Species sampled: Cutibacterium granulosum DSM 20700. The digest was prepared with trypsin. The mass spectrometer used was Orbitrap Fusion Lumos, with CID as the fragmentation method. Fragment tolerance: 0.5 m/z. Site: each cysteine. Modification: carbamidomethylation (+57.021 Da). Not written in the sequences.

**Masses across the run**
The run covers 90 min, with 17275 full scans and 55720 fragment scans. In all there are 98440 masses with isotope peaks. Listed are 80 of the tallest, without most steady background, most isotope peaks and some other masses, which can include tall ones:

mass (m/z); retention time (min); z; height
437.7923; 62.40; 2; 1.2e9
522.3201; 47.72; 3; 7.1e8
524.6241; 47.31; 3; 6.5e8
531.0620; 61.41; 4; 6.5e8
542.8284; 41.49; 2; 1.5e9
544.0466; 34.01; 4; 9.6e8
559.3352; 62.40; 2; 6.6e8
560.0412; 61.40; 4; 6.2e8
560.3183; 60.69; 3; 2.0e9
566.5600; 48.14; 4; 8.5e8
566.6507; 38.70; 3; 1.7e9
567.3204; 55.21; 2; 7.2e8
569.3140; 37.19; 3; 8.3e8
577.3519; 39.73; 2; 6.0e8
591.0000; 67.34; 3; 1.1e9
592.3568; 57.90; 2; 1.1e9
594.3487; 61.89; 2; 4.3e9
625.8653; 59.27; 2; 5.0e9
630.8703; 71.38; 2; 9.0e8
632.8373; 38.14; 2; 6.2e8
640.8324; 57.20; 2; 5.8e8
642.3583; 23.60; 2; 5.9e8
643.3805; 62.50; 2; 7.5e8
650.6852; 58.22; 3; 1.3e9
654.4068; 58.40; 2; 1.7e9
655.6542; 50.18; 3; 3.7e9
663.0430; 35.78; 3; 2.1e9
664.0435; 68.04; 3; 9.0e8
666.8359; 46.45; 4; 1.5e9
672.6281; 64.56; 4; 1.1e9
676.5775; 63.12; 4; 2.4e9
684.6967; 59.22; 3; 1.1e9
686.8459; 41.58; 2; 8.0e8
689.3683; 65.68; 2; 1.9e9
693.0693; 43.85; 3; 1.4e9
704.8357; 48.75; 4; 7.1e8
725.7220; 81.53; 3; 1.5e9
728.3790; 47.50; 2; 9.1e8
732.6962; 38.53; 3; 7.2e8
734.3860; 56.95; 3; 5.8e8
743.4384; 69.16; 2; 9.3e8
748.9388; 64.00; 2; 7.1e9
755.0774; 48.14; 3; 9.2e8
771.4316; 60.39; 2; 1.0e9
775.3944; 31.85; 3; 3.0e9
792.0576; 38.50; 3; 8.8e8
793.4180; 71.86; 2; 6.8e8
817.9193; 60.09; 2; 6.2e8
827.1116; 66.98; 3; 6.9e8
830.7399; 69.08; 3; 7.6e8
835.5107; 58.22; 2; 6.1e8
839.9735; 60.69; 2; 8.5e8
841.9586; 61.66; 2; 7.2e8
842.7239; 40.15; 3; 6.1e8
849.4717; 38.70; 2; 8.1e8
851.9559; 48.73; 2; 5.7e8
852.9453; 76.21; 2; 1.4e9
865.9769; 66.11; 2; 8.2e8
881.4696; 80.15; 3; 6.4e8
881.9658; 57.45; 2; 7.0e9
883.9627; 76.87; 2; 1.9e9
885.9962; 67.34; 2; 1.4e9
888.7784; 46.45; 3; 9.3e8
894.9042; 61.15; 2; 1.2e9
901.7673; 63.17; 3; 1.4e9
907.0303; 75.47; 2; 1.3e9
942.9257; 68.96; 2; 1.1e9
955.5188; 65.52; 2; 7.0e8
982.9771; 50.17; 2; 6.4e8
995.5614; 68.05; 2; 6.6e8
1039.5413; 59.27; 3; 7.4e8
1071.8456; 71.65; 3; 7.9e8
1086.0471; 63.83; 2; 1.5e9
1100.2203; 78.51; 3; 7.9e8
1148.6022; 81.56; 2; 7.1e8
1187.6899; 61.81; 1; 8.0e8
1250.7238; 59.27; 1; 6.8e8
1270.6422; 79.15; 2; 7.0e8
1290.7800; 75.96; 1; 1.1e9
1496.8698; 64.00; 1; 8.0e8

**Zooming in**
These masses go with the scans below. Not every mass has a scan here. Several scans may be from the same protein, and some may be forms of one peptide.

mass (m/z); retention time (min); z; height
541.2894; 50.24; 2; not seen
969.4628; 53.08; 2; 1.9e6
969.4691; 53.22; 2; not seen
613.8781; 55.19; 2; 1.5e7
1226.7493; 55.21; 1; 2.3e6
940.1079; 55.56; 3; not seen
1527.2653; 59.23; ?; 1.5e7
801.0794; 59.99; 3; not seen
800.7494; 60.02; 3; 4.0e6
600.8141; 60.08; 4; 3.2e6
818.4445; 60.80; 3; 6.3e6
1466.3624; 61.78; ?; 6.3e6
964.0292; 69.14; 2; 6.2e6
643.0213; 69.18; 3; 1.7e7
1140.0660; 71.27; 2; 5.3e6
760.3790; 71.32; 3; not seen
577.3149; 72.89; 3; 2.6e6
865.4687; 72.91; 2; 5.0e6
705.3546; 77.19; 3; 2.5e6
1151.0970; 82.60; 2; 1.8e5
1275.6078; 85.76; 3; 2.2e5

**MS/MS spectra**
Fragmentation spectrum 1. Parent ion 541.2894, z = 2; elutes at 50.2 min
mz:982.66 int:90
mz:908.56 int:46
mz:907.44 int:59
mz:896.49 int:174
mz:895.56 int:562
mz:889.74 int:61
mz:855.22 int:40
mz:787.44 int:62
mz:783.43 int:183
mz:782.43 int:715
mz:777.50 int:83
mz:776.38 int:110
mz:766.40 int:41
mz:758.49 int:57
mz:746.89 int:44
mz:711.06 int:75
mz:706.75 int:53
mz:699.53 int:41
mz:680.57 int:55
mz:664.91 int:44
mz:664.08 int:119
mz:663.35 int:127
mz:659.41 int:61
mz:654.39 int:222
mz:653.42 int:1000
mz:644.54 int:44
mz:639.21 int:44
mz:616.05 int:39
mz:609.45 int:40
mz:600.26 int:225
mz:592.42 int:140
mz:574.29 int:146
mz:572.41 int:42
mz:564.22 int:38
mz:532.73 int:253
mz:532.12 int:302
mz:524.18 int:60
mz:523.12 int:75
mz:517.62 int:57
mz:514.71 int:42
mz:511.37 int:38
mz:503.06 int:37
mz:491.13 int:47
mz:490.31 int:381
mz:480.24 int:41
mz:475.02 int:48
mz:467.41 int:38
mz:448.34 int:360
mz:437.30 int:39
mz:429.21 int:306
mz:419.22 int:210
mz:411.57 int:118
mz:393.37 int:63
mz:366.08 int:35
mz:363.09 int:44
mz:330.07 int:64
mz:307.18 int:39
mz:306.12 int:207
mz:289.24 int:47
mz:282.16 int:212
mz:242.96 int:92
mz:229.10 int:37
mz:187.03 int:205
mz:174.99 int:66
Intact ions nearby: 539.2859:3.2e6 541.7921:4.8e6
Match: VSIEYALMR
Probability correct: 0.99
Annotation:
174.99 y1
187.03 b2
282.16 b3-H2O
289.24 y2-NH3
306.12 y2
419.22 y3
429.21 b4
448.34 y7^2
490.31 y4
491.13 y4 isotope
532.12 parent-H2O^2
574.29 b5-H2O
592.42 b5
653.42 y5
654.39 y5 isotope
663.35 b6
758.49 b7-H2O
776.38 b7
782.43 y6
783.43 y6 isotope
895.56 y7
896.49 y7 isotope
907.44 b8
982.66 y8

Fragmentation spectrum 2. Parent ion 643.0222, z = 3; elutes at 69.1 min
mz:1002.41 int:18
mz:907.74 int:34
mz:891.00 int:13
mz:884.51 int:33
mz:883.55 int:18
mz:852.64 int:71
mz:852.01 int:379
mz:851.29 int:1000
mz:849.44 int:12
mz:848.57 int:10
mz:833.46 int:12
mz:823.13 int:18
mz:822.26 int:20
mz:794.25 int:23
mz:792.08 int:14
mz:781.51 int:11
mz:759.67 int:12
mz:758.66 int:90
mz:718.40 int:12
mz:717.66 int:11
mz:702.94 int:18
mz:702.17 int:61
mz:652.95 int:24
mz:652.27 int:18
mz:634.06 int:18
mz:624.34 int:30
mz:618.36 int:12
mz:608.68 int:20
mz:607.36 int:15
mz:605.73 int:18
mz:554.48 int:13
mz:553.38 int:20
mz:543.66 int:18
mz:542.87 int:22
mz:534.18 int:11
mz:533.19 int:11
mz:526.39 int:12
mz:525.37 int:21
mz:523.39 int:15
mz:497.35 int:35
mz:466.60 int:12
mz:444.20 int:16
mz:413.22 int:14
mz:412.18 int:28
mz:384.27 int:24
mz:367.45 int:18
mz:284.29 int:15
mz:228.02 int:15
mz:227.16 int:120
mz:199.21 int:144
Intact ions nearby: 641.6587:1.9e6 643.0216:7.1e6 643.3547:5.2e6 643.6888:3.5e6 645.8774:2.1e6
Match: LIGGALVESVLMHYPATR
Probability correct: 0.99
Annotation:
199.21 a2
227.16 b2
384.27 a5
412.18 b5
497.35 a6
525.37 b6
624.34 b7
702.17 y12^2
758.66 y13^2
794.25 y14^2
851.29 y16^2
907.74 y17^2

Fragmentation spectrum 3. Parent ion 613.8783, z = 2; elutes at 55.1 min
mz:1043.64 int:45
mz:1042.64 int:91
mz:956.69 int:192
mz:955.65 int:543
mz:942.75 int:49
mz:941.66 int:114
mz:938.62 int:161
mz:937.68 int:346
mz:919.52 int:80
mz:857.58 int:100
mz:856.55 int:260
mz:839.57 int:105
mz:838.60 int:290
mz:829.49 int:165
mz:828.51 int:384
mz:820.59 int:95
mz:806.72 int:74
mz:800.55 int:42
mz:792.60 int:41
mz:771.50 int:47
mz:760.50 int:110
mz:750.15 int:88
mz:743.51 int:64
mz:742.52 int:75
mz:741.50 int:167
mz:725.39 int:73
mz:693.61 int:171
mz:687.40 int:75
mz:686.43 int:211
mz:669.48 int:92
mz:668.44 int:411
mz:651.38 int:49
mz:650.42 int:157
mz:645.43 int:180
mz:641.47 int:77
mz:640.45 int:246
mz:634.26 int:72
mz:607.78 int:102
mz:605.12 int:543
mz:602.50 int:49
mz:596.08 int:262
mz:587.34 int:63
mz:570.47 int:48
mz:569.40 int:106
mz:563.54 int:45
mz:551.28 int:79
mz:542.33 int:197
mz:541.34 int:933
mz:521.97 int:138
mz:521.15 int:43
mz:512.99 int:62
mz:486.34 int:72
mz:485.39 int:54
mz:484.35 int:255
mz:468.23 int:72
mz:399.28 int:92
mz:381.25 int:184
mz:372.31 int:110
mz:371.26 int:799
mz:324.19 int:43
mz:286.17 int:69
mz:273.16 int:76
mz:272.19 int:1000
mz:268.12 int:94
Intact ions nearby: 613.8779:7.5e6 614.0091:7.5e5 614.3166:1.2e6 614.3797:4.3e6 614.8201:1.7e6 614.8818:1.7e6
Match: ALTISTVGLVPR
Probability correct: 0.99
Annotation:
268.12 b3-H2O
272.19 y2
286.17 b3
371.26 y3
372.31 y3 isotope
381.25 b4-H2O
399.28 b4
468.23 b5-H2O
484.35 y4
485.39 y4 isotope
486.34 b5
521.97 y10^2
541.34 y5
542.33 y5 isotope
569.40 b6-H2O
570.47 b6-H2O isotope
587.34 b6
605.12 parent-H2O^2
640.45 y6
641.47 y6 isotope
668.44 b7-H2O
669.48 b7-H2O isotope
686.43 b7
687.40 b7 isotope
725.39 b8-H2O
741.50 y7
742.52 y7 isotope
828.51 y8
829.49 y8 isotope
838.60 b9-H2O
839.57 b9-H2O isotope
856.55 b9
857.58 b9 isotope
937.68 b10-H2O
938.62 b10-H2O isotope
941.66 y9
942.75 y9 isotope
955.65 b10
956.69 b10 isotope
1042.64 y10
1043.64 y10 isotope

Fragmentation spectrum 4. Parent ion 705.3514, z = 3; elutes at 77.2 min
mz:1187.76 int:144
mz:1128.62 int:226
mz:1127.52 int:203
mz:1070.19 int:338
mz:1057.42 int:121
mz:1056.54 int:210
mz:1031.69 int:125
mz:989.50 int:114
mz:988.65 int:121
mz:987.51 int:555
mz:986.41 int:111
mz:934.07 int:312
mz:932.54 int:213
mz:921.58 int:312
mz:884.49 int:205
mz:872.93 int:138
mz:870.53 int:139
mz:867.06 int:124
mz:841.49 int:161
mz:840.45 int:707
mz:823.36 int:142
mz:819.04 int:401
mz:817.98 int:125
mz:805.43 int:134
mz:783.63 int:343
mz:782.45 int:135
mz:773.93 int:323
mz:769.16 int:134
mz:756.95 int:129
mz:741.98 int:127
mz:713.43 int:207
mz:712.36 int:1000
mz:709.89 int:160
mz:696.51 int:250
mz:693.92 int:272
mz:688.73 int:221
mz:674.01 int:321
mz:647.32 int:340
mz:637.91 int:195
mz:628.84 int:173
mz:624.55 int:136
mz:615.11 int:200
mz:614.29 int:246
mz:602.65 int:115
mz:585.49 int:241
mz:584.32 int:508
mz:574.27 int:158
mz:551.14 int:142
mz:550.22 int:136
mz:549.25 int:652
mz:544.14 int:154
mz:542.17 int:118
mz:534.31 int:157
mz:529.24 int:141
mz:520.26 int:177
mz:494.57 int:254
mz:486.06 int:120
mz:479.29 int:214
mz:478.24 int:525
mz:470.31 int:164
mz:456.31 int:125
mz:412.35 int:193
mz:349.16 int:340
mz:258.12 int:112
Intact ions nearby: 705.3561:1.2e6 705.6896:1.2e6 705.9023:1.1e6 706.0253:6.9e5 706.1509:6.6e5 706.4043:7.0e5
Match: WKVDDLLDAAFQYAETTK
Probability correct: 0.99
Annotation:
349.16 y3
478.24 y4
479.29 y4 isotope
529.24 b4
549.25 y5
550.22 y5 isotope
628.84 b11-H2O^2
637.91 b11^2
712.36 y6
713.43 y6 isotope
783.63 b13^2
819.04 b14^2
823.36 y7-NH3
840.45 y7
841.49 y7 isotope
870.53 b7
934.07 b16^2
987.51 y8
988.65 y8 isotope
1056.54 b9
1057.42 b9 isotope
1127.52 b10

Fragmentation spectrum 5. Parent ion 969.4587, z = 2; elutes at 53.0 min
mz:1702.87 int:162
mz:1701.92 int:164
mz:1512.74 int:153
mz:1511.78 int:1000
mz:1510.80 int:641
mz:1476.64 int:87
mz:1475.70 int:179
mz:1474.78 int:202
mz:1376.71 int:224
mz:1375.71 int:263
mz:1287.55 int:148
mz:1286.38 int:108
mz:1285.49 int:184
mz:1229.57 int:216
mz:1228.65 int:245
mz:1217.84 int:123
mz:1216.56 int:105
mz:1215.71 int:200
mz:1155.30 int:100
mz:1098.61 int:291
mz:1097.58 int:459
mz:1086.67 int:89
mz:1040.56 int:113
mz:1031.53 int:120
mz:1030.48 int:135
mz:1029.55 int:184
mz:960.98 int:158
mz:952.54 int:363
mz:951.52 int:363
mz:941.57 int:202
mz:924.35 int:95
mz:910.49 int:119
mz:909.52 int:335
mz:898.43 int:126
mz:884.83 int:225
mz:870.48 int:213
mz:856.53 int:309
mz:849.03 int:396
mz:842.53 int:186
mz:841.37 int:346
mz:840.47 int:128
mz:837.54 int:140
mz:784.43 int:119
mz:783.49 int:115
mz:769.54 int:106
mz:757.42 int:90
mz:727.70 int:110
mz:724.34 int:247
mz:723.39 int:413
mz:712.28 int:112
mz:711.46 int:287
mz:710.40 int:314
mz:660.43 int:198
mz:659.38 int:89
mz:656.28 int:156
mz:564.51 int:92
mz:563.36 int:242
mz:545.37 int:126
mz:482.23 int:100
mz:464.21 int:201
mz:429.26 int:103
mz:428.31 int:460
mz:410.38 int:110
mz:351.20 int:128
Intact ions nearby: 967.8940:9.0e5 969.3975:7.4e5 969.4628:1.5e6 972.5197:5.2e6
Match: VHNIVFMGMGEPMANYK
Probability correct: 0.99
Annotation:
351.20 b3
464.21 b4
545.37 b5-H2O
563.36 b5
564.51 b5 isotope
710.40 b6
723.39 y6
724.34 y6 isotope
841.37 b7
842.53 b7 isotope
898.43 b8
909.52 y8
910.49 y8 isotope
1029.55 b9
1030.48 b9 isotope
1040.56 y9
1086.67 b10
1097.58 y10
1098.61 y10 isotope
1215.71 b11
1216.56 b11 isotope
1228.65 y11
1229.57 y11 isotope
1375.71 y12
1376.71 y12 isotope
1474.78 y13
1475.70 y13 isotope
1701.92 y15
1702.87 y15 isotope

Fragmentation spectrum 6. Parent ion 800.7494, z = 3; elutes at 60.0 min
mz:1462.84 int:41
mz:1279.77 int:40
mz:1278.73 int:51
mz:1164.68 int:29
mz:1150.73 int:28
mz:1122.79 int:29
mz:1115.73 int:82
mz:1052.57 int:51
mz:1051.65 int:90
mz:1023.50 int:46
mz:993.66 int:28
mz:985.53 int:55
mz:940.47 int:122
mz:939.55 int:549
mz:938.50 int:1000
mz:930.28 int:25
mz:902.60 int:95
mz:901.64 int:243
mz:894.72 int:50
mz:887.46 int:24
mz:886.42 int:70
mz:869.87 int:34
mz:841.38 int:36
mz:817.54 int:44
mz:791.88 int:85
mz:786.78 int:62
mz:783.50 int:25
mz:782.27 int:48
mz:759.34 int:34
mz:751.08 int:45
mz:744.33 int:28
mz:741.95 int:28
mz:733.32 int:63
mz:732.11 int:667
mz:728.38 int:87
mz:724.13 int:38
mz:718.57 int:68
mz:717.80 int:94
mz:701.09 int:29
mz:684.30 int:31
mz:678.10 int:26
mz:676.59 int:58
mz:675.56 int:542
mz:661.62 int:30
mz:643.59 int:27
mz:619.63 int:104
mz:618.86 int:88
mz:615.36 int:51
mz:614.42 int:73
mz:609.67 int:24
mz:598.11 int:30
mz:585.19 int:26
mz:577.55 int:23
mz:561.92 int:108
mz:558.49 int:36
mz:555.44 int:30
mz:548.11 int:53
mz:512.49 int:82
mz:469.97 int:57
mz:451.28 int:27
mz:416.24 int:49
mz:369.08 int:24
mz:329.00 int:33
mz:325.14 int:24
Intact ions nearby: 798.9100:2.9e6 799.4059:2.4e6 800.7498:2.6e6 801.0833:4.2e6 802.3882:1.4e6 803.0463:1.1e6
Match: RGDWNWAHVNLIPLNPTPGSR
Probability correct: 0.99
Annotation:
416.24 y4
512.49 b8^2
561.92 b9^2
614.42 y6
618.86 b10^2
675.56 b11^2
728.38 y7
732.11 b12^2
841.38 y8
886.42 b7
887.46 b7 isotope
938.50 y9
939.55 y9 isotope
1023.50 b8
1051.65 y10
1052.57 y10 isotope
1122.79 y20^2
1164.68 y11
1278.73 y12
1279.77 y12 isotope
1462.84 b12

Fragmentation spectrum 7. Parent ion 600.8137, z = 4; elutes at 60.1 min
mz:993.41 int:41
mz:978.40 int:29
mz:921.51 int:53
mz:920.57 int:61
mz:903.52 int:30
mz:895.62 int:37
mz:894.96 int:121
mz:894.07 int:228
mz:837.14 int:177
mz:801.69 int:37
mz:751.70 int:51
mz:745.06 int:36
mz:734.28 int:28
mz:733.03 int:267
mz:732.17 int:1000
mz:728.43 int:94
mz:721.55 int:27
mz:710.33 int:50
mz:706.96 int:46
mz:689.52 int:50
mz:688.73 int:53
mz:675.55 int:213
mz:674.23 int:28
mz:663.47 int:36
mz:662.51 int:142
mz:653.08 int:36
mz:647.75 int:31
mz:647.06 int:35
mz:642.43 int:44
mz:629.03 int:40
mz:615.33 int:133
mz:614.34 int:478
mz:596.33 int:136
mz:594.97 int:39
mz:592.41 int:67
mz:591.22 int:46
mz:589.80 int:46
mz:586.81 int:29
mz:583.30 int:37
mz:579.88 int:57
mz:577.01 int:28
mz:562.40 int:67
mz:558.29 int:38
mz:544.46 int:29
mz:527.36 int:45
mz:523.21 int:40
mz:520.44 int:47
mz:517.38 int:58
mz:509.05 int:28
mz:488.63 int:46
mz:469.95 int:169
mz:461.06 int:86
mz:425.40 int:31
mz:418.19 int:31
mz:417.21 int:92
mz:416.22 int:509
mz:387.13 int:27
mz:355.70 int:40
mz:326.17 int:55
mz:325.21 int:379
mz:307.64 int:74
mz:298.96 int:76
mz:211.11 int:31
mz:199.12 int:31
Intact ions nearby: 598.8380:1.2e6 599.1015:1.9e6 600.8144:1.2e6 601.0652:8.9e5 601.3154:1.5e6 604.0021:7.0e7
Same neutral mass as scan 6, in a different charge state and at about the same time. The peaks in common include scan 6's b11^2, b12^2, y4, y6 and y7.
Match: RGDWNWAHVNLIPLNPTPGSR
Probability correct: 0.99
Annotation:
416.22 y4
417.21 y4 isotope
469.95 y9^2
614.34 y6
615.33 y6 isotope
662.51 b17^3
675.55 b11^2
728.43 y7
732.17 b12^2
837.14 b14^2
894.07 b15^2
920.57 y9-H2O

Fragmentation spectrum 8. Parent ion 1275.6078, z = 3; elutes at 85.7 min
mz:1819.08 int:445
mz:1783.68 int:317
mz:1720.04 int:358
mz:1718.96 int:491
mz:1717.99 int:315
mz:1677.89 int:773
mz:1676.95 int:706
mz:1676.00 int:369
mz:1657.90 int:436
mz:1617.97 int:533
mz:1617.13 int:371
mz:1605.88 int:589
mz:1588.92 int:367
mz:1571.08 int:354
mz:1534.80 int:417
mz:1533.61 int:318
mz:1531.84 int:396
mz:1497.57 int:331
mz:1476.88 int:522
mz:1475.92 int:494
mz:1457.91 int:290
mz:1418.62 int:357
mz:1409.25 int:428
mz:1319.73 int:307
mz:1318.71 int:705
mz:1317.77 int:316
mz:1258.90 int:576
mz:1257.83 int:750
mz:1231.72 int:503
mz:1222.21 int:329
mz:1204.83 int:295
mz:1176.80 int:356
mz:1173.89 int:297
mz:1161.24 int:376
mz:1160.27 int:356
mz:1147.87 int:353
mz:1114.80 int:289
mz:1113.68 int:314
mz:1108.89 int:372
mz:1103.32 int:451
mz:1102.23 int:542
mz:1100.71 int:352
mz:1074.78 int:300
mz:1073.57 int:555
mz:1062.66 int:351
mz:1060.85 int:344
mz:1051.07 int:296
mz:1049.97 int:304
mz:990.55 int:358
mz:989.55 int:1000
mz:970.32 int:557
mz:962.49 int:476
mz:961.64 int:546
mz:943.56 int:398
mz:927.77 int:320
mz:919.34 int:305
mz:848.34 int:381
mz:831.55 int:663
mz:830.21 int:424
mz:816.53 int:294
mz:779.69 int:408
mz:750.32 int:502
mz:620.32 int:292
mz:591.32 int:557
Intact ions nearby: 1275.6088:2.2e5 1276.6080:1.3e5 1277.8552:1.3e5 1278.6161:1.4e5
Match: none found

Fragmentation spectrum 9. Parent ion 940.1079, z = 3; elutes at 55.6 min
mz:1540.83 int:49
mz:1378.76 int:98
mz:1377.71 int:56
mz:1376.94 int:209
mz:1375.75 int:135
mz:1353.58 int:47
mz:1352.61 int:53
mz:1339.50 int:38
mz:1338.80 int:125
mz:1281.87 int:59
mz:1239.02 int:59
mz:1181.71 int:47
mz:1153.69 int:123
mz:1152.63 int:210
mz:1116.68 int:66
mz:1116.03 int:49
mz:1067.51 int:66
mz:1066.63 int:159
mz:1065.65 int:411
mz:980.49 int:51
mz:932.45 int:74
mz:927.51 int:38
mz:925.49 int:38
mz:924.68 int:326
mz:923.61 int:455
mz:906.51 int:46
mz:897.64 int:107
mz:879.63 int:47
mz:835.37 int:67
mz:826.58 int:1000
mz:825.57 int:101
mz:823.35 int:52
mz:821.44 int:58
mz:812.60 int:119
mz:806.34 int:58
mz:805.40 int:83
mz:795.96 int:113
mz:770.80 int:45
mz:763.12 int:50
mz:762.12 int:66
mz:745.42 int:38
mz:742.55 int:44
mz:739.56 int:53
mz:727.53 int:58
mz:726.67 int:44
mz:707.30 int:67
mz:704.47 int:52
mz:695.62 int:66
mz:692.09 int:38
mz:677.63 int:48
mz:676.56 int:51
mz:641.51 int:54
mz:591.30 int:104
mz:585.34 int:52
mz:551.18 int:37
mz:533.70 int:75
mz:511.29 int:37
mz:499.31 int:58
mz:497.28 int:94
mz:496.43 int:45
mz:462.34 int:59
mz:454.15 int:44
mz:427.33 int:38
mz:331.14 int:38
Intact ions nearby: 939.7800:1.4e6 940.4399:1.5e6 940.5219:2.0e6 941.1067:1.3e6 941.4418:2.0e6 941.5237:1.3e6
Match: no reliable match

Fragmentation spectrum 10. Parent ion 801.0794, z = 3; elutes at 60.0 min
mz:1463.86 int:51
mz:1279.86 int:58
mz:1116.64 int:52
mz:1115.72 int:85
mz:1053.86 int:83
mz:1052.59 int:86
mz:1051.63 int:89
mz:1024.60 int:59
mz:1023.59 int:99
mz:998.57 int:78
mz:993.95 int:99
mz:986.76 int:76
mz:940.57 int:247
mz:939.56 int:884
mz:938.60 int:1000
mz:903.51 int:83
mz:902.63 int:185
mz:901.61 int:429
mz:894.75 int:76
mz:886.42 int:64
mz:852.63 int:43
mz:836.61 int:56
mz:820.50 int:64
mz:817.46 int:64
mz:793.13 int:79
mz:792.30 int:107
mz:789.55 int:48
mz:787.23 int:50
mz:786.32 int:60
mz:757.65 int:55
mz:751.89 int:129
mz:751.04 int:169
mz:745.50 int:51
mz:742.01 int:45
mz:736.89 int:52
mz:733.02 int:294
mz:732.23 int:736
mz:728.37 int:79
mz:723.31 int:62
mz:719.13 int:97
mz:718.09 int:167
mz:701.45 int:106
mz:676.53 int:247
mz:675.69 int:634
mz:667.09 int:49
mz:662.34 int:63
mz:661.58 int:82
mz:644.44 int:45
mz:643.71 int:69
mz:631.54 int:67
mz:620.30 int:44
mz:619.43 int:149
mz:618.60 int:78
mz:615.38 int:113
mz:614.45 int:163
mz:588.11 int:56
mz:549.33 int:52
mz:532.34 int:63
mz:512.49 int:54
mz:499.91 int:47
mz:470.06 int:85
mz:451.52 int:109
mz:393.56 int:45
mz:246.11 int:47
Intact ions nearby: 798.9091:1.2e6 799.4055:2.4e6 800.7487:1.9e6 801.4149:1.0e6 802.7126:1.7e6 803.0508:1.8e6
Match: RGDWN(deam)WAHVNLIPLNPTPGSR
Probability correct: 0.45
Alternatives: RGDWNWAHVN(deam)LIPLNPTPGSR 0.35
Localization is not certain.
Annotation for the leading candidate:
470.06 y9^2
614.45 y6
619.43 b10^2
675.69 b11^2
728.37 y7
732.23 b12^2
894.75 b15^2
938.60 y9
993.95 b17^2
1051.63 y10
1463.86 b12

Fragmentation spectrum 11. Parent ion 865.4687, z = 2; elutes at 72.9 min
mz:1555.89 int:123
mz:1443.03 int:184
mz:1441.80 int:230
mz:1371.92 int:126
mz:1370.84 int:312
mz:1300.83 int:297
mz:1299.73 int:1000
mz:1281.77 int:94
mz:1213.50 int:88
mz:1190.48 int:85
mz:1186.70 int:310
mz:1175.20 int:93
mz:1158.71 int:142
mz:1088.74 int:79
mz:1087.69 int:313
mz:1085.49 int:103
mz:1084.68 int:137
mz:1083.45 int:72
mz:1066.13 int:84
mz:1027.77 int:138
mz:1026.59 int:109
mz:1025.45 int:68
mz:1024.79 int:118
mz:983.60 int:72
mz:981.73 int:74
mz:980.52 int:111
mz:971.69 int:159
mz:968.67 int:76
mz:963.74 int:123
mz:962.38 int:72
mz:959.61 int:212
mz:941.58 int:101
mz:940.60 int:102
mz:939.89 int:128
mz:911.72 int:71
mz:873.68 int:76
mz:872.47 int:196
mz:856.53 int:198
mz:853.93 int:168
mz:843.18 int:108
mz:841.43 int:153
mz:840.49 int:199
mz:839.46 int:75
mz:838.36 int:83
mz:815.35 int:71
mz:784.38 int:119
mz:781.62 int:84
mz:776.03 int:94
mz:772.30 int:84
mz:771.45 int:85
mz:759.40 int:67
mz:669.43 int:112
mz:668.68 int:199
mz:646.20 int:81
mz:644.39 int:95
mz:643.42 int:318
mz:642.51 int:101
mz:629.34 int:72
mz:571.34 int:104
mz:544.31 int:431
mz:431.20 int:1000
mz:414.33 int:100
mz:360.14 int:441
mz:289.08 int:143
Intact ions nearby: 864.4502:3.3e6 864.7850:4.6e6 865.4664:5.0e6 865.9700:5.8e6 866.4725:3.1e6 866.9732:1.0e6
Match: NMLASEIVTQVLAANR
Probability correct: 0.99
Annotation:
289.08 y2
360.14 y3
414.33 y4-NH3
431.20 y4
544.31 y5
629.34 b6-NH3
643.42 y6
644.39 y6 isotope
646.20 b6
759.40 b7
771.45 y7
840.49 b8-H2O
856.53 parent-H2O^2
872.47 y8
959.61 b9
971.69 y9
1084.68 y10
1085.49 y10 isotope
1087.69 b10
1088.74 b10 isotope
1186.70 b11
1213.50 y11
1281.77 b12-H2O
1299.73 b12
1370.84 b13
1441.80 b14
1555.89 b15

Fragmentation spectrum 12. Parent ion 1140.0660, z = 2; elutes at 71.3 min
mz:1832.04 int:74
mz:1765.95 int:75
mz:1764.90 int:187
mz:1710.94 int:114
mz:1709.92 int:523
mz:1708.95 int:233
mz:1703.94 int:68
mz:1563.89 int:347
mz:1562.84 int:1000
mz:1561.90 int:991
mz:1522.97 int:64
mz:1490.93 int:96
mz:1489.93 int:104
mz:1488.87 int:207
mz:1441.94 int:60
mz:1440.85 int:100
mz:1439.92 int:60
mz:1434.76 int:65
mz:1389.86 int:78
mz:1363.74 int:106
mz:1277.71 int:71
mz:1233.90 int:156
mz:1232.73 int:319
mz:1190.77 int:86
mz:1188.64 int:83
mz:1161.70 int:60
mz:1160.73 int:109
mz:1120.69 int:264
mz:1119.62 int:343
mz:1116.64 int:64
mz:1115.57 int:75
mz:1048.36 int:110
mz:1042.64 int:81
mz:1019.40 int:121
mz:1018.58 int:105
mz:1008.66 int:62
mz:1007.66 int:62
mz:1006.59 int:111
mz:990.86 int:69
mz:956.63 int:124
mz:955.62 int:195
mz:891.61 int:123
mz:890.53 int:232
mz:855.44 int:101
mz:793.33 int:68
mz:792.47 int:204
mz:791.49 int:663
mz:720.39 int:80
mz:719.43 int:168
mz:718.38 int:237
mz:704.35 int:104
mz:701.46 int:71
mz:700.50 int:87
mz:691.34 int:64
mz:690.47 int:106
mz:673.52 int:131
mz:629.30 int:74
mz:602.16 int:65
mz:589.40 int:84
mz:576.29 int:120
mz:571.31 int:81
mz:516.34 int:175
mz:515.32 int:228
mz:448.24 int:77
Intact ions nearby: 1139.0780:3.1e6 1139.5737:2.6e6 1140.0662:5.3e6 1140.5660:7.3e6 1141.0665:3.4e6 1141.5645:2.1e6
Match: IAEAWFPTMITQVSQQSADR
Probability correct: 0.99
Annotation:
448.24 y4
571.31 b5
576.29 y5
673.52 y12-H2O^2
690.47 a6
700.50 b6-H2O
704.35 y6
718.38 b6
791.49 y7
792.47 y7 isotope
890.53 y8
891.61 y8 isotope
1018.58 y9
1048.36 y18^2
1119.62 y10
1120.69 y10 isotope
1160.73 b10
1161.70 b10 isotope
1232.73 y11
1233.90 y11 isotope
1363.74 y12
1389.86 b12
1488.87 b13
1489.93 b13 isotope
1561.90 y14
1562.84 y14 isotope
1703.94 b15
1708.95 y15
1832.04 b16

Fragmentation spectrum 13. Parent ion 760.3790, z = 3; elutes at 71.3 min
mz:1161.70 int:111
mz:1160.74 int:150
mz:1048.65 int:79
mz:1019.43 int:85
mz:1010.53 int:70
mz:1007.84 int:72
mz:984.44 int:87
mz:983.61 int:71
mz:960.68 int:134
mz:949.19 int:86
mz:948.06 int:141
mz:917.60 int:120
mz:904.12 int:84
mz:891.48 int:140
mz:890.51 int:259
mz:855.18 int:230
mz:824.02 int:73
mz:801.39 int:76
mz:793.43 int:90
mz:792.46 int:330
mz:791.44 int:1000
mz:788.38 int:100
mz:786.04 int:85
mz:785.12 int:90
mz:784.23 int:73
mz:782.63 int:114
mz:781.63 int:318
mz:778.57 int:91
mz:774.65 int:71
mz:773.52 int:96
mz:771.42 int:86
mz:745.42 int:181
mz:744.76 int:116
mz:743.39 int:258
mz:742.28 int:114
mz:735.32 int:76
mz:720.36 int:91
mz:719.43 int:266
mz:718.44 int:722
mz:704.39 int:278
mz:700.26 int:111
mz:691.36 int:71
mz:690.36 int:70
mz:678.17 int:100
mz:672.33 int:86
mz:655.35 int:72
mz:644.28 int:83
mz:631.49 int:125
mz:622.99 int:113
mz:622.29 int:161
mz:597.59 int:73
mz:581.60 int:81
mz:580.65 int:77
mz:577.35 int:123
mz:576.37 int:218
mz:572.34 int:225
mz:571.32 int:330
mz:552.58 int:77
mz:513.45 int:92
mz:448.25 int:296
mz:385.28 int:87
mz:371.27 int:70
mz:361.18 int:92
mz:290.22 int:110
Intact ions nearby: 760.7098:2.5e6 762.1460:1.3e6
Same neutral mass as scan 12, in a different charge state and at about the same time. Shared peaks include scan 12's b5, b6, b10, y4, y5, y6, y7 and y8.
Match: IAEAWFPTMITQVSQQSADR
Probability correct: 0.99
Annotation:
290.22 y2
361.18 y3
385.28 b4
448.25 y4
571.32 b5
576.37 y5
631.49 b11^2
690.36 a6
704.39 y6
718.44 b6
719.43 b6 isotope
781.63 y14^2
788.38 b14^2
791.44 y7
792.46 y7 isotope
855.18 y15^2
890.51 y8
891.48 y8 isotope
948.06 y16^2
983.61 y17^2
1160.74 b10
1161.70 b10 isotope

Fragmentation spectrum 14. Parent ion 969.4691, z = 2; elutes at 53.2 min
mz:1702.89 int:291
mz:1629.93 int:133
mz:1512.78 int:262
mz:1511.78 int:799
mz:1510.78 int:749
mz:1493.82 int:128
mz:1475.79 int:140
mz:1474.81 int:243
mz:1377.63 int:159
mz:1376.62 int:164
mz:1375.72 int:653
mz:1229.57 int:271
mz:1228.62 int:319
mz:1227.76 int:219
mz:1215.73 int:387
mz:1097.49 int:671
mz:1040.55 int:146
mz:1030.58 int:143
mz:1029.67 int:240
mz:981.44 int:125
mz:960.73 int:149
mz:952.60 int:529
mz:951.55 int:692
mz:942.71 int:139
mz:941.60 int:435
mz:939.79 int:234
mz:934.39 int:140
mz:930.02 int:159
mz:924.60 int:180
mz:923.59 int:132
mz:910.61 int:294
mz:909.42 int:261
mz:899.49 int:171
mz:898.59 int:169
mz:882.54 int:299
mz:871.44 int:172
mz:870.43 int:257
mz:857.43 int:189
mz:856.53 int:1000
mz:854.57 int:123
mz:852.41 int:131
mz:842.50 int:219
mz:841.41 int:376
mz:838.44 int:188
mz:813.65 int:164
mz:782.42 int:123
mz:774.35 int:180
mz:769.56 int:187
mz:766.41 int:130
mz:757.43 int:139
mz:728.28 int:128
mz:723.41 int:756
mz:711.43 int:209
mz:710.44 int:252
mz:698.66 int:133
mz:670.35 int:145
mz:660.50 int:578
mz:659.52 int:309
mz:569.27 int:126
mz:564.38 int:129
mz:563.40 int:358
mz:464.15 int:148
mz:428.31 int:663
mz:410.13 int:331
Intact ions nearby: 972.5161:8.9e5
Same precursor as scan 5 and at about the same time. The peaks in common include that scan's b11, y6, y8, y9, y10, y11, y12 and y13.
Match: VHNIVFMGMGEPMANYK
Probability correct: 0.90
Annotation:
563.40 b5
564.38 b5 isotope
710.44 b6
723.41 y6
841.41 b7
842.50 b7 isotope
852.41 y7
898.59 b8
909.42 y8
960.73 parent-H2O^2
1029.67 b9
1030.58 b9 isotope
1040.55 y9
1097.49 y10
1215.73 b11
1228.62 y11
1229.57 y11 isotope
1375.72 y12
1376.62 y12 isotope
1474.81 y13
1475.79 y13 isotope

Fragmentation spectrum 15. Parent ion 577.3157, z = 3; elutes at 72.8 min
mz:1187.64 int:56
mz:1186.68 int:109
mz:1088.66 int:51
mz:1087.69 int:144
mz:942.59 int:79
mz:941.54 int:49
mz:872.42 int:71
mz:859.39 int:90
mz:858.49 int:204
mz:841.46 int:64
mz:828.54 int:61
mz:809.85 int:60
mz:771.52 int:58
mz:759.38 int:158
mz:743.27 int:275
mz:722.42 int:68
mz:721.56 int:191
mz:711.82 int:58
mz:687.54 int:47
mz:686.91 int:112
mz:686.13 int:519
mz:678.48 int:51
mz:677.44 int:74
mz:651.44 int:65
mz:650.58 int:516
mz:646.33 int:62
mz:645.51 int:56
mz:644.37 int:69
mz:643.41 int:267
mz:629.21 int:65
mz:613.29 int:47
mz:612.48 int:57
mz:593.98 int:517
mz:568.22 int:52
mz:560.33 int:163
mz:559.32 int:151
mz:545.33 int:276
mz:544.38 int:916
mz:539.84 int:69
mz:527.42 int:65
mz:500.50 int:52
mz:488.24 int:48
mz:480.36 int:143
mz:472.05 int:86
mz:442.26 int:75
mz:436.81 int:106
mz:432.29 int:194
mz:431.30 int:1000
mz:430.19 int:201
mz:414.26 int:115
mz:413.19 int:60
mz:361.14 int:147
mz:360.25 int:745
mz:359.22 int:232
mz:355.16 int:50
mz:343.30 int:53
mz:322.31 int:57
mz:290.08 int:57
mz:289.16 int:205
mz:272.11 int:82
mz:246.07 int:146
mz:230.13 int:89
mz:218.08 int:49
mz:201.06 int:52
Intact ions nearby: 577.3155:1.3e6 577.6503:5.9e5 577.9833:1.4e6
Same neutral mass as scan 11, at another charge and at about the same time. Shared peaks include scan 11's b11, y2, y3, y4, y5, y6, y7 and y8.
Match: NMLASEIVTQVLAANR
Probability correct: 0.99
Annotation:
218.08 a2
246.07 b2
272.11 y2-NH3
289.16 y2
322.31 y6^2
343.30 y3-NH3
359.22 b3
360.25 y3
361.14 y3 isotope
414.26 y4-NH3
430.19 b4
431.30 y4
432.29 y4 isotope
436.81 y8^2
480.36 b9^2
527.42 y5-NH3
544.38 y5
545.33 y5 isotope
593.98 b11^2
629.21 b6-NH3
643.41 y6
644.37 y6 isotope
646.33 b6
650.58 b12^2
686.13 b13^2
721.56 b14^2
743.27 y14^2
759.38 b7
771.52 y7
841.46 b8-NH3
858.49 b8
859.39 b8 isotope
872.42 y8
941.54 b9-H2O
1087.69 b10
1088.66 b10 isotope
1186.68 b11
1187.64 b11 isotope

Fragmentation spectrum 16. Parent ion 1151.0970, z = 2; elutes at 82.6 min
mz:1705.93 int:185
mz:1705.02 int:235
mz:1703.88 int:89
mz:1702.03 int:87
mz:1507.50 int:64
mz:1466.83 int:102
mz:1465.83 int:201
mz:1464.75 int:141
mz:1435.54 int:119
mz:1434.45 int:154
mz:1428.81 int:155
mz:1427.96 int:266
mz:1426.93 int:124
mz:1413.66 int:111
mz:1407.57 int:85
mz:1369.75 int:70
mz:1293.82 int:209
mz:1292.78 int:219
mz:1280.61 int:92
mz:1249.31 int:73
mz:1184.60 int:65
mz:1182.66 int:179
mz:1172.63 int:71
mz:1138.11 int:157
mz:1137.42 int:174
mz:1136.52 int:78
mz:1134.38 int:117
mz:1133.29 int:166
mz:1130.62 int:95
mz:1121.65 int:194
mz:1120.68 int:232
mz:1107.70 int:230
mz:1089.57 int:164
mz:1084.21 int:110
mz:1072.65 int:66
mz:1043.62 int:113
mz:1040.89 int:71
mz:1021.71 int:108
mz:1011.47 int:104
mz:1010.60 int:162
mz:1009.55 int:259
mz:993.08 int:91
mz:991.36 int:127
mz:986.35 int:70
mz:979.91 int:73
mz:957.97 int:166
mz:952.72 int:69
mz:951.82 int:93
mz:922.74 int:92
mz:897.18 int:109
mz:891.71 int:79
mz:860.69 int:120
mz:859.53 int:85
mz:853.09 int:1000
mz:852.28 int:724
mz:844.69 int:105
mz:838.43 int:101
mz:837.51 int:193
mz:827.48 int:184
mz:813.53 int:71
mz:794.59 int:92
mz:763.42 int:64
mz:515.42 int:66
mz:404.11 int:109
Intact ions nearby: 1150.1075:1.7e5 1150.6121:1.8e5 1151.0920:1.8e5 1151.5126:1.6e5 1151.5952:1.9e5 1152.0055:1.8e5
Match: unassigned

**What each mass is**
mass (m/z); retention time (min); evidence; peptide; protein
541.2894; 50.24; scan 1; VSIEYALMR; rlmN
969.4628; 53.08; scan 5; VHNIVFMGMGEPMANYK; rlmN
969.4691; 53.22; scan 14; VHNIVFMGMGEPMANYK; rlmN
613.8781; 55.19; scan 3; ALTISTVGLVPR; rlmN
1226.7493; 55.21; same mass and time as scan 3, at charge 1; ALTISTVGLVPR; rlmN
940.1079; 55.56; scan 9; unknown; -
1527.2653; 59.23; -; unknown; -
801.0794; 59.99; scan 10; RGDWN(deam)WAHVNLIPLNPTPGSR (only a guess); rlmN, if the peptide is right
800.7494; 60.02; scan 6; RGDWNWAHVNLIPLNPTPGSR; rlmN
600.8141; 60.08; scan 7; RGDWNWAHVNLIPLNPTPGSR; rlmN
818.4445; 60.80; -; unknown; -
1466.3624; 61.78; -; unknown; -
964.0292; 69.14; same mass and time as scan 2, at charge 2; LIGGALVESVLMHYPATR; rlmN
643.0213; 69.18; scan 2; LIGGALVESVLMHYPATR; rlmN
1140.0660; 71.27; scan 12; IAEAWFPTMITQVSQQSADR; rlmN
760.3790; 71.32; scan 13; IAEAWFPTMITQVSQQSADR; rlmN
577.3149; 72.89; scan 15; NMLASEIVTQVLAANR; rlmN
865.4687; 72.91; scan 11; NMLASEIVTQVLAANR; rlmN
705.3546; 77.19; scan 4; WKVDDLLDAAFQYAETTK; rlmN
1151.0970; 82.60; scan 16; unknown; -
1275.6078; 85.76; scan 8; unknown; -

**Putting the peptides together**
- Scans 1, 2, 3, 4, 5, 6, 7, 11, 12, 13, 14 and 15: 8 peptides of Probable dual-specificity RNA methyltransferase RlmN (rlmN, A0A9X5LWQ2). These scans cover residues 95-114, 124-141, 174-189, 203-219, 242-253, 288-305, 308-316 and 335-355 of its 406 residues. Scan 10 may belong here too.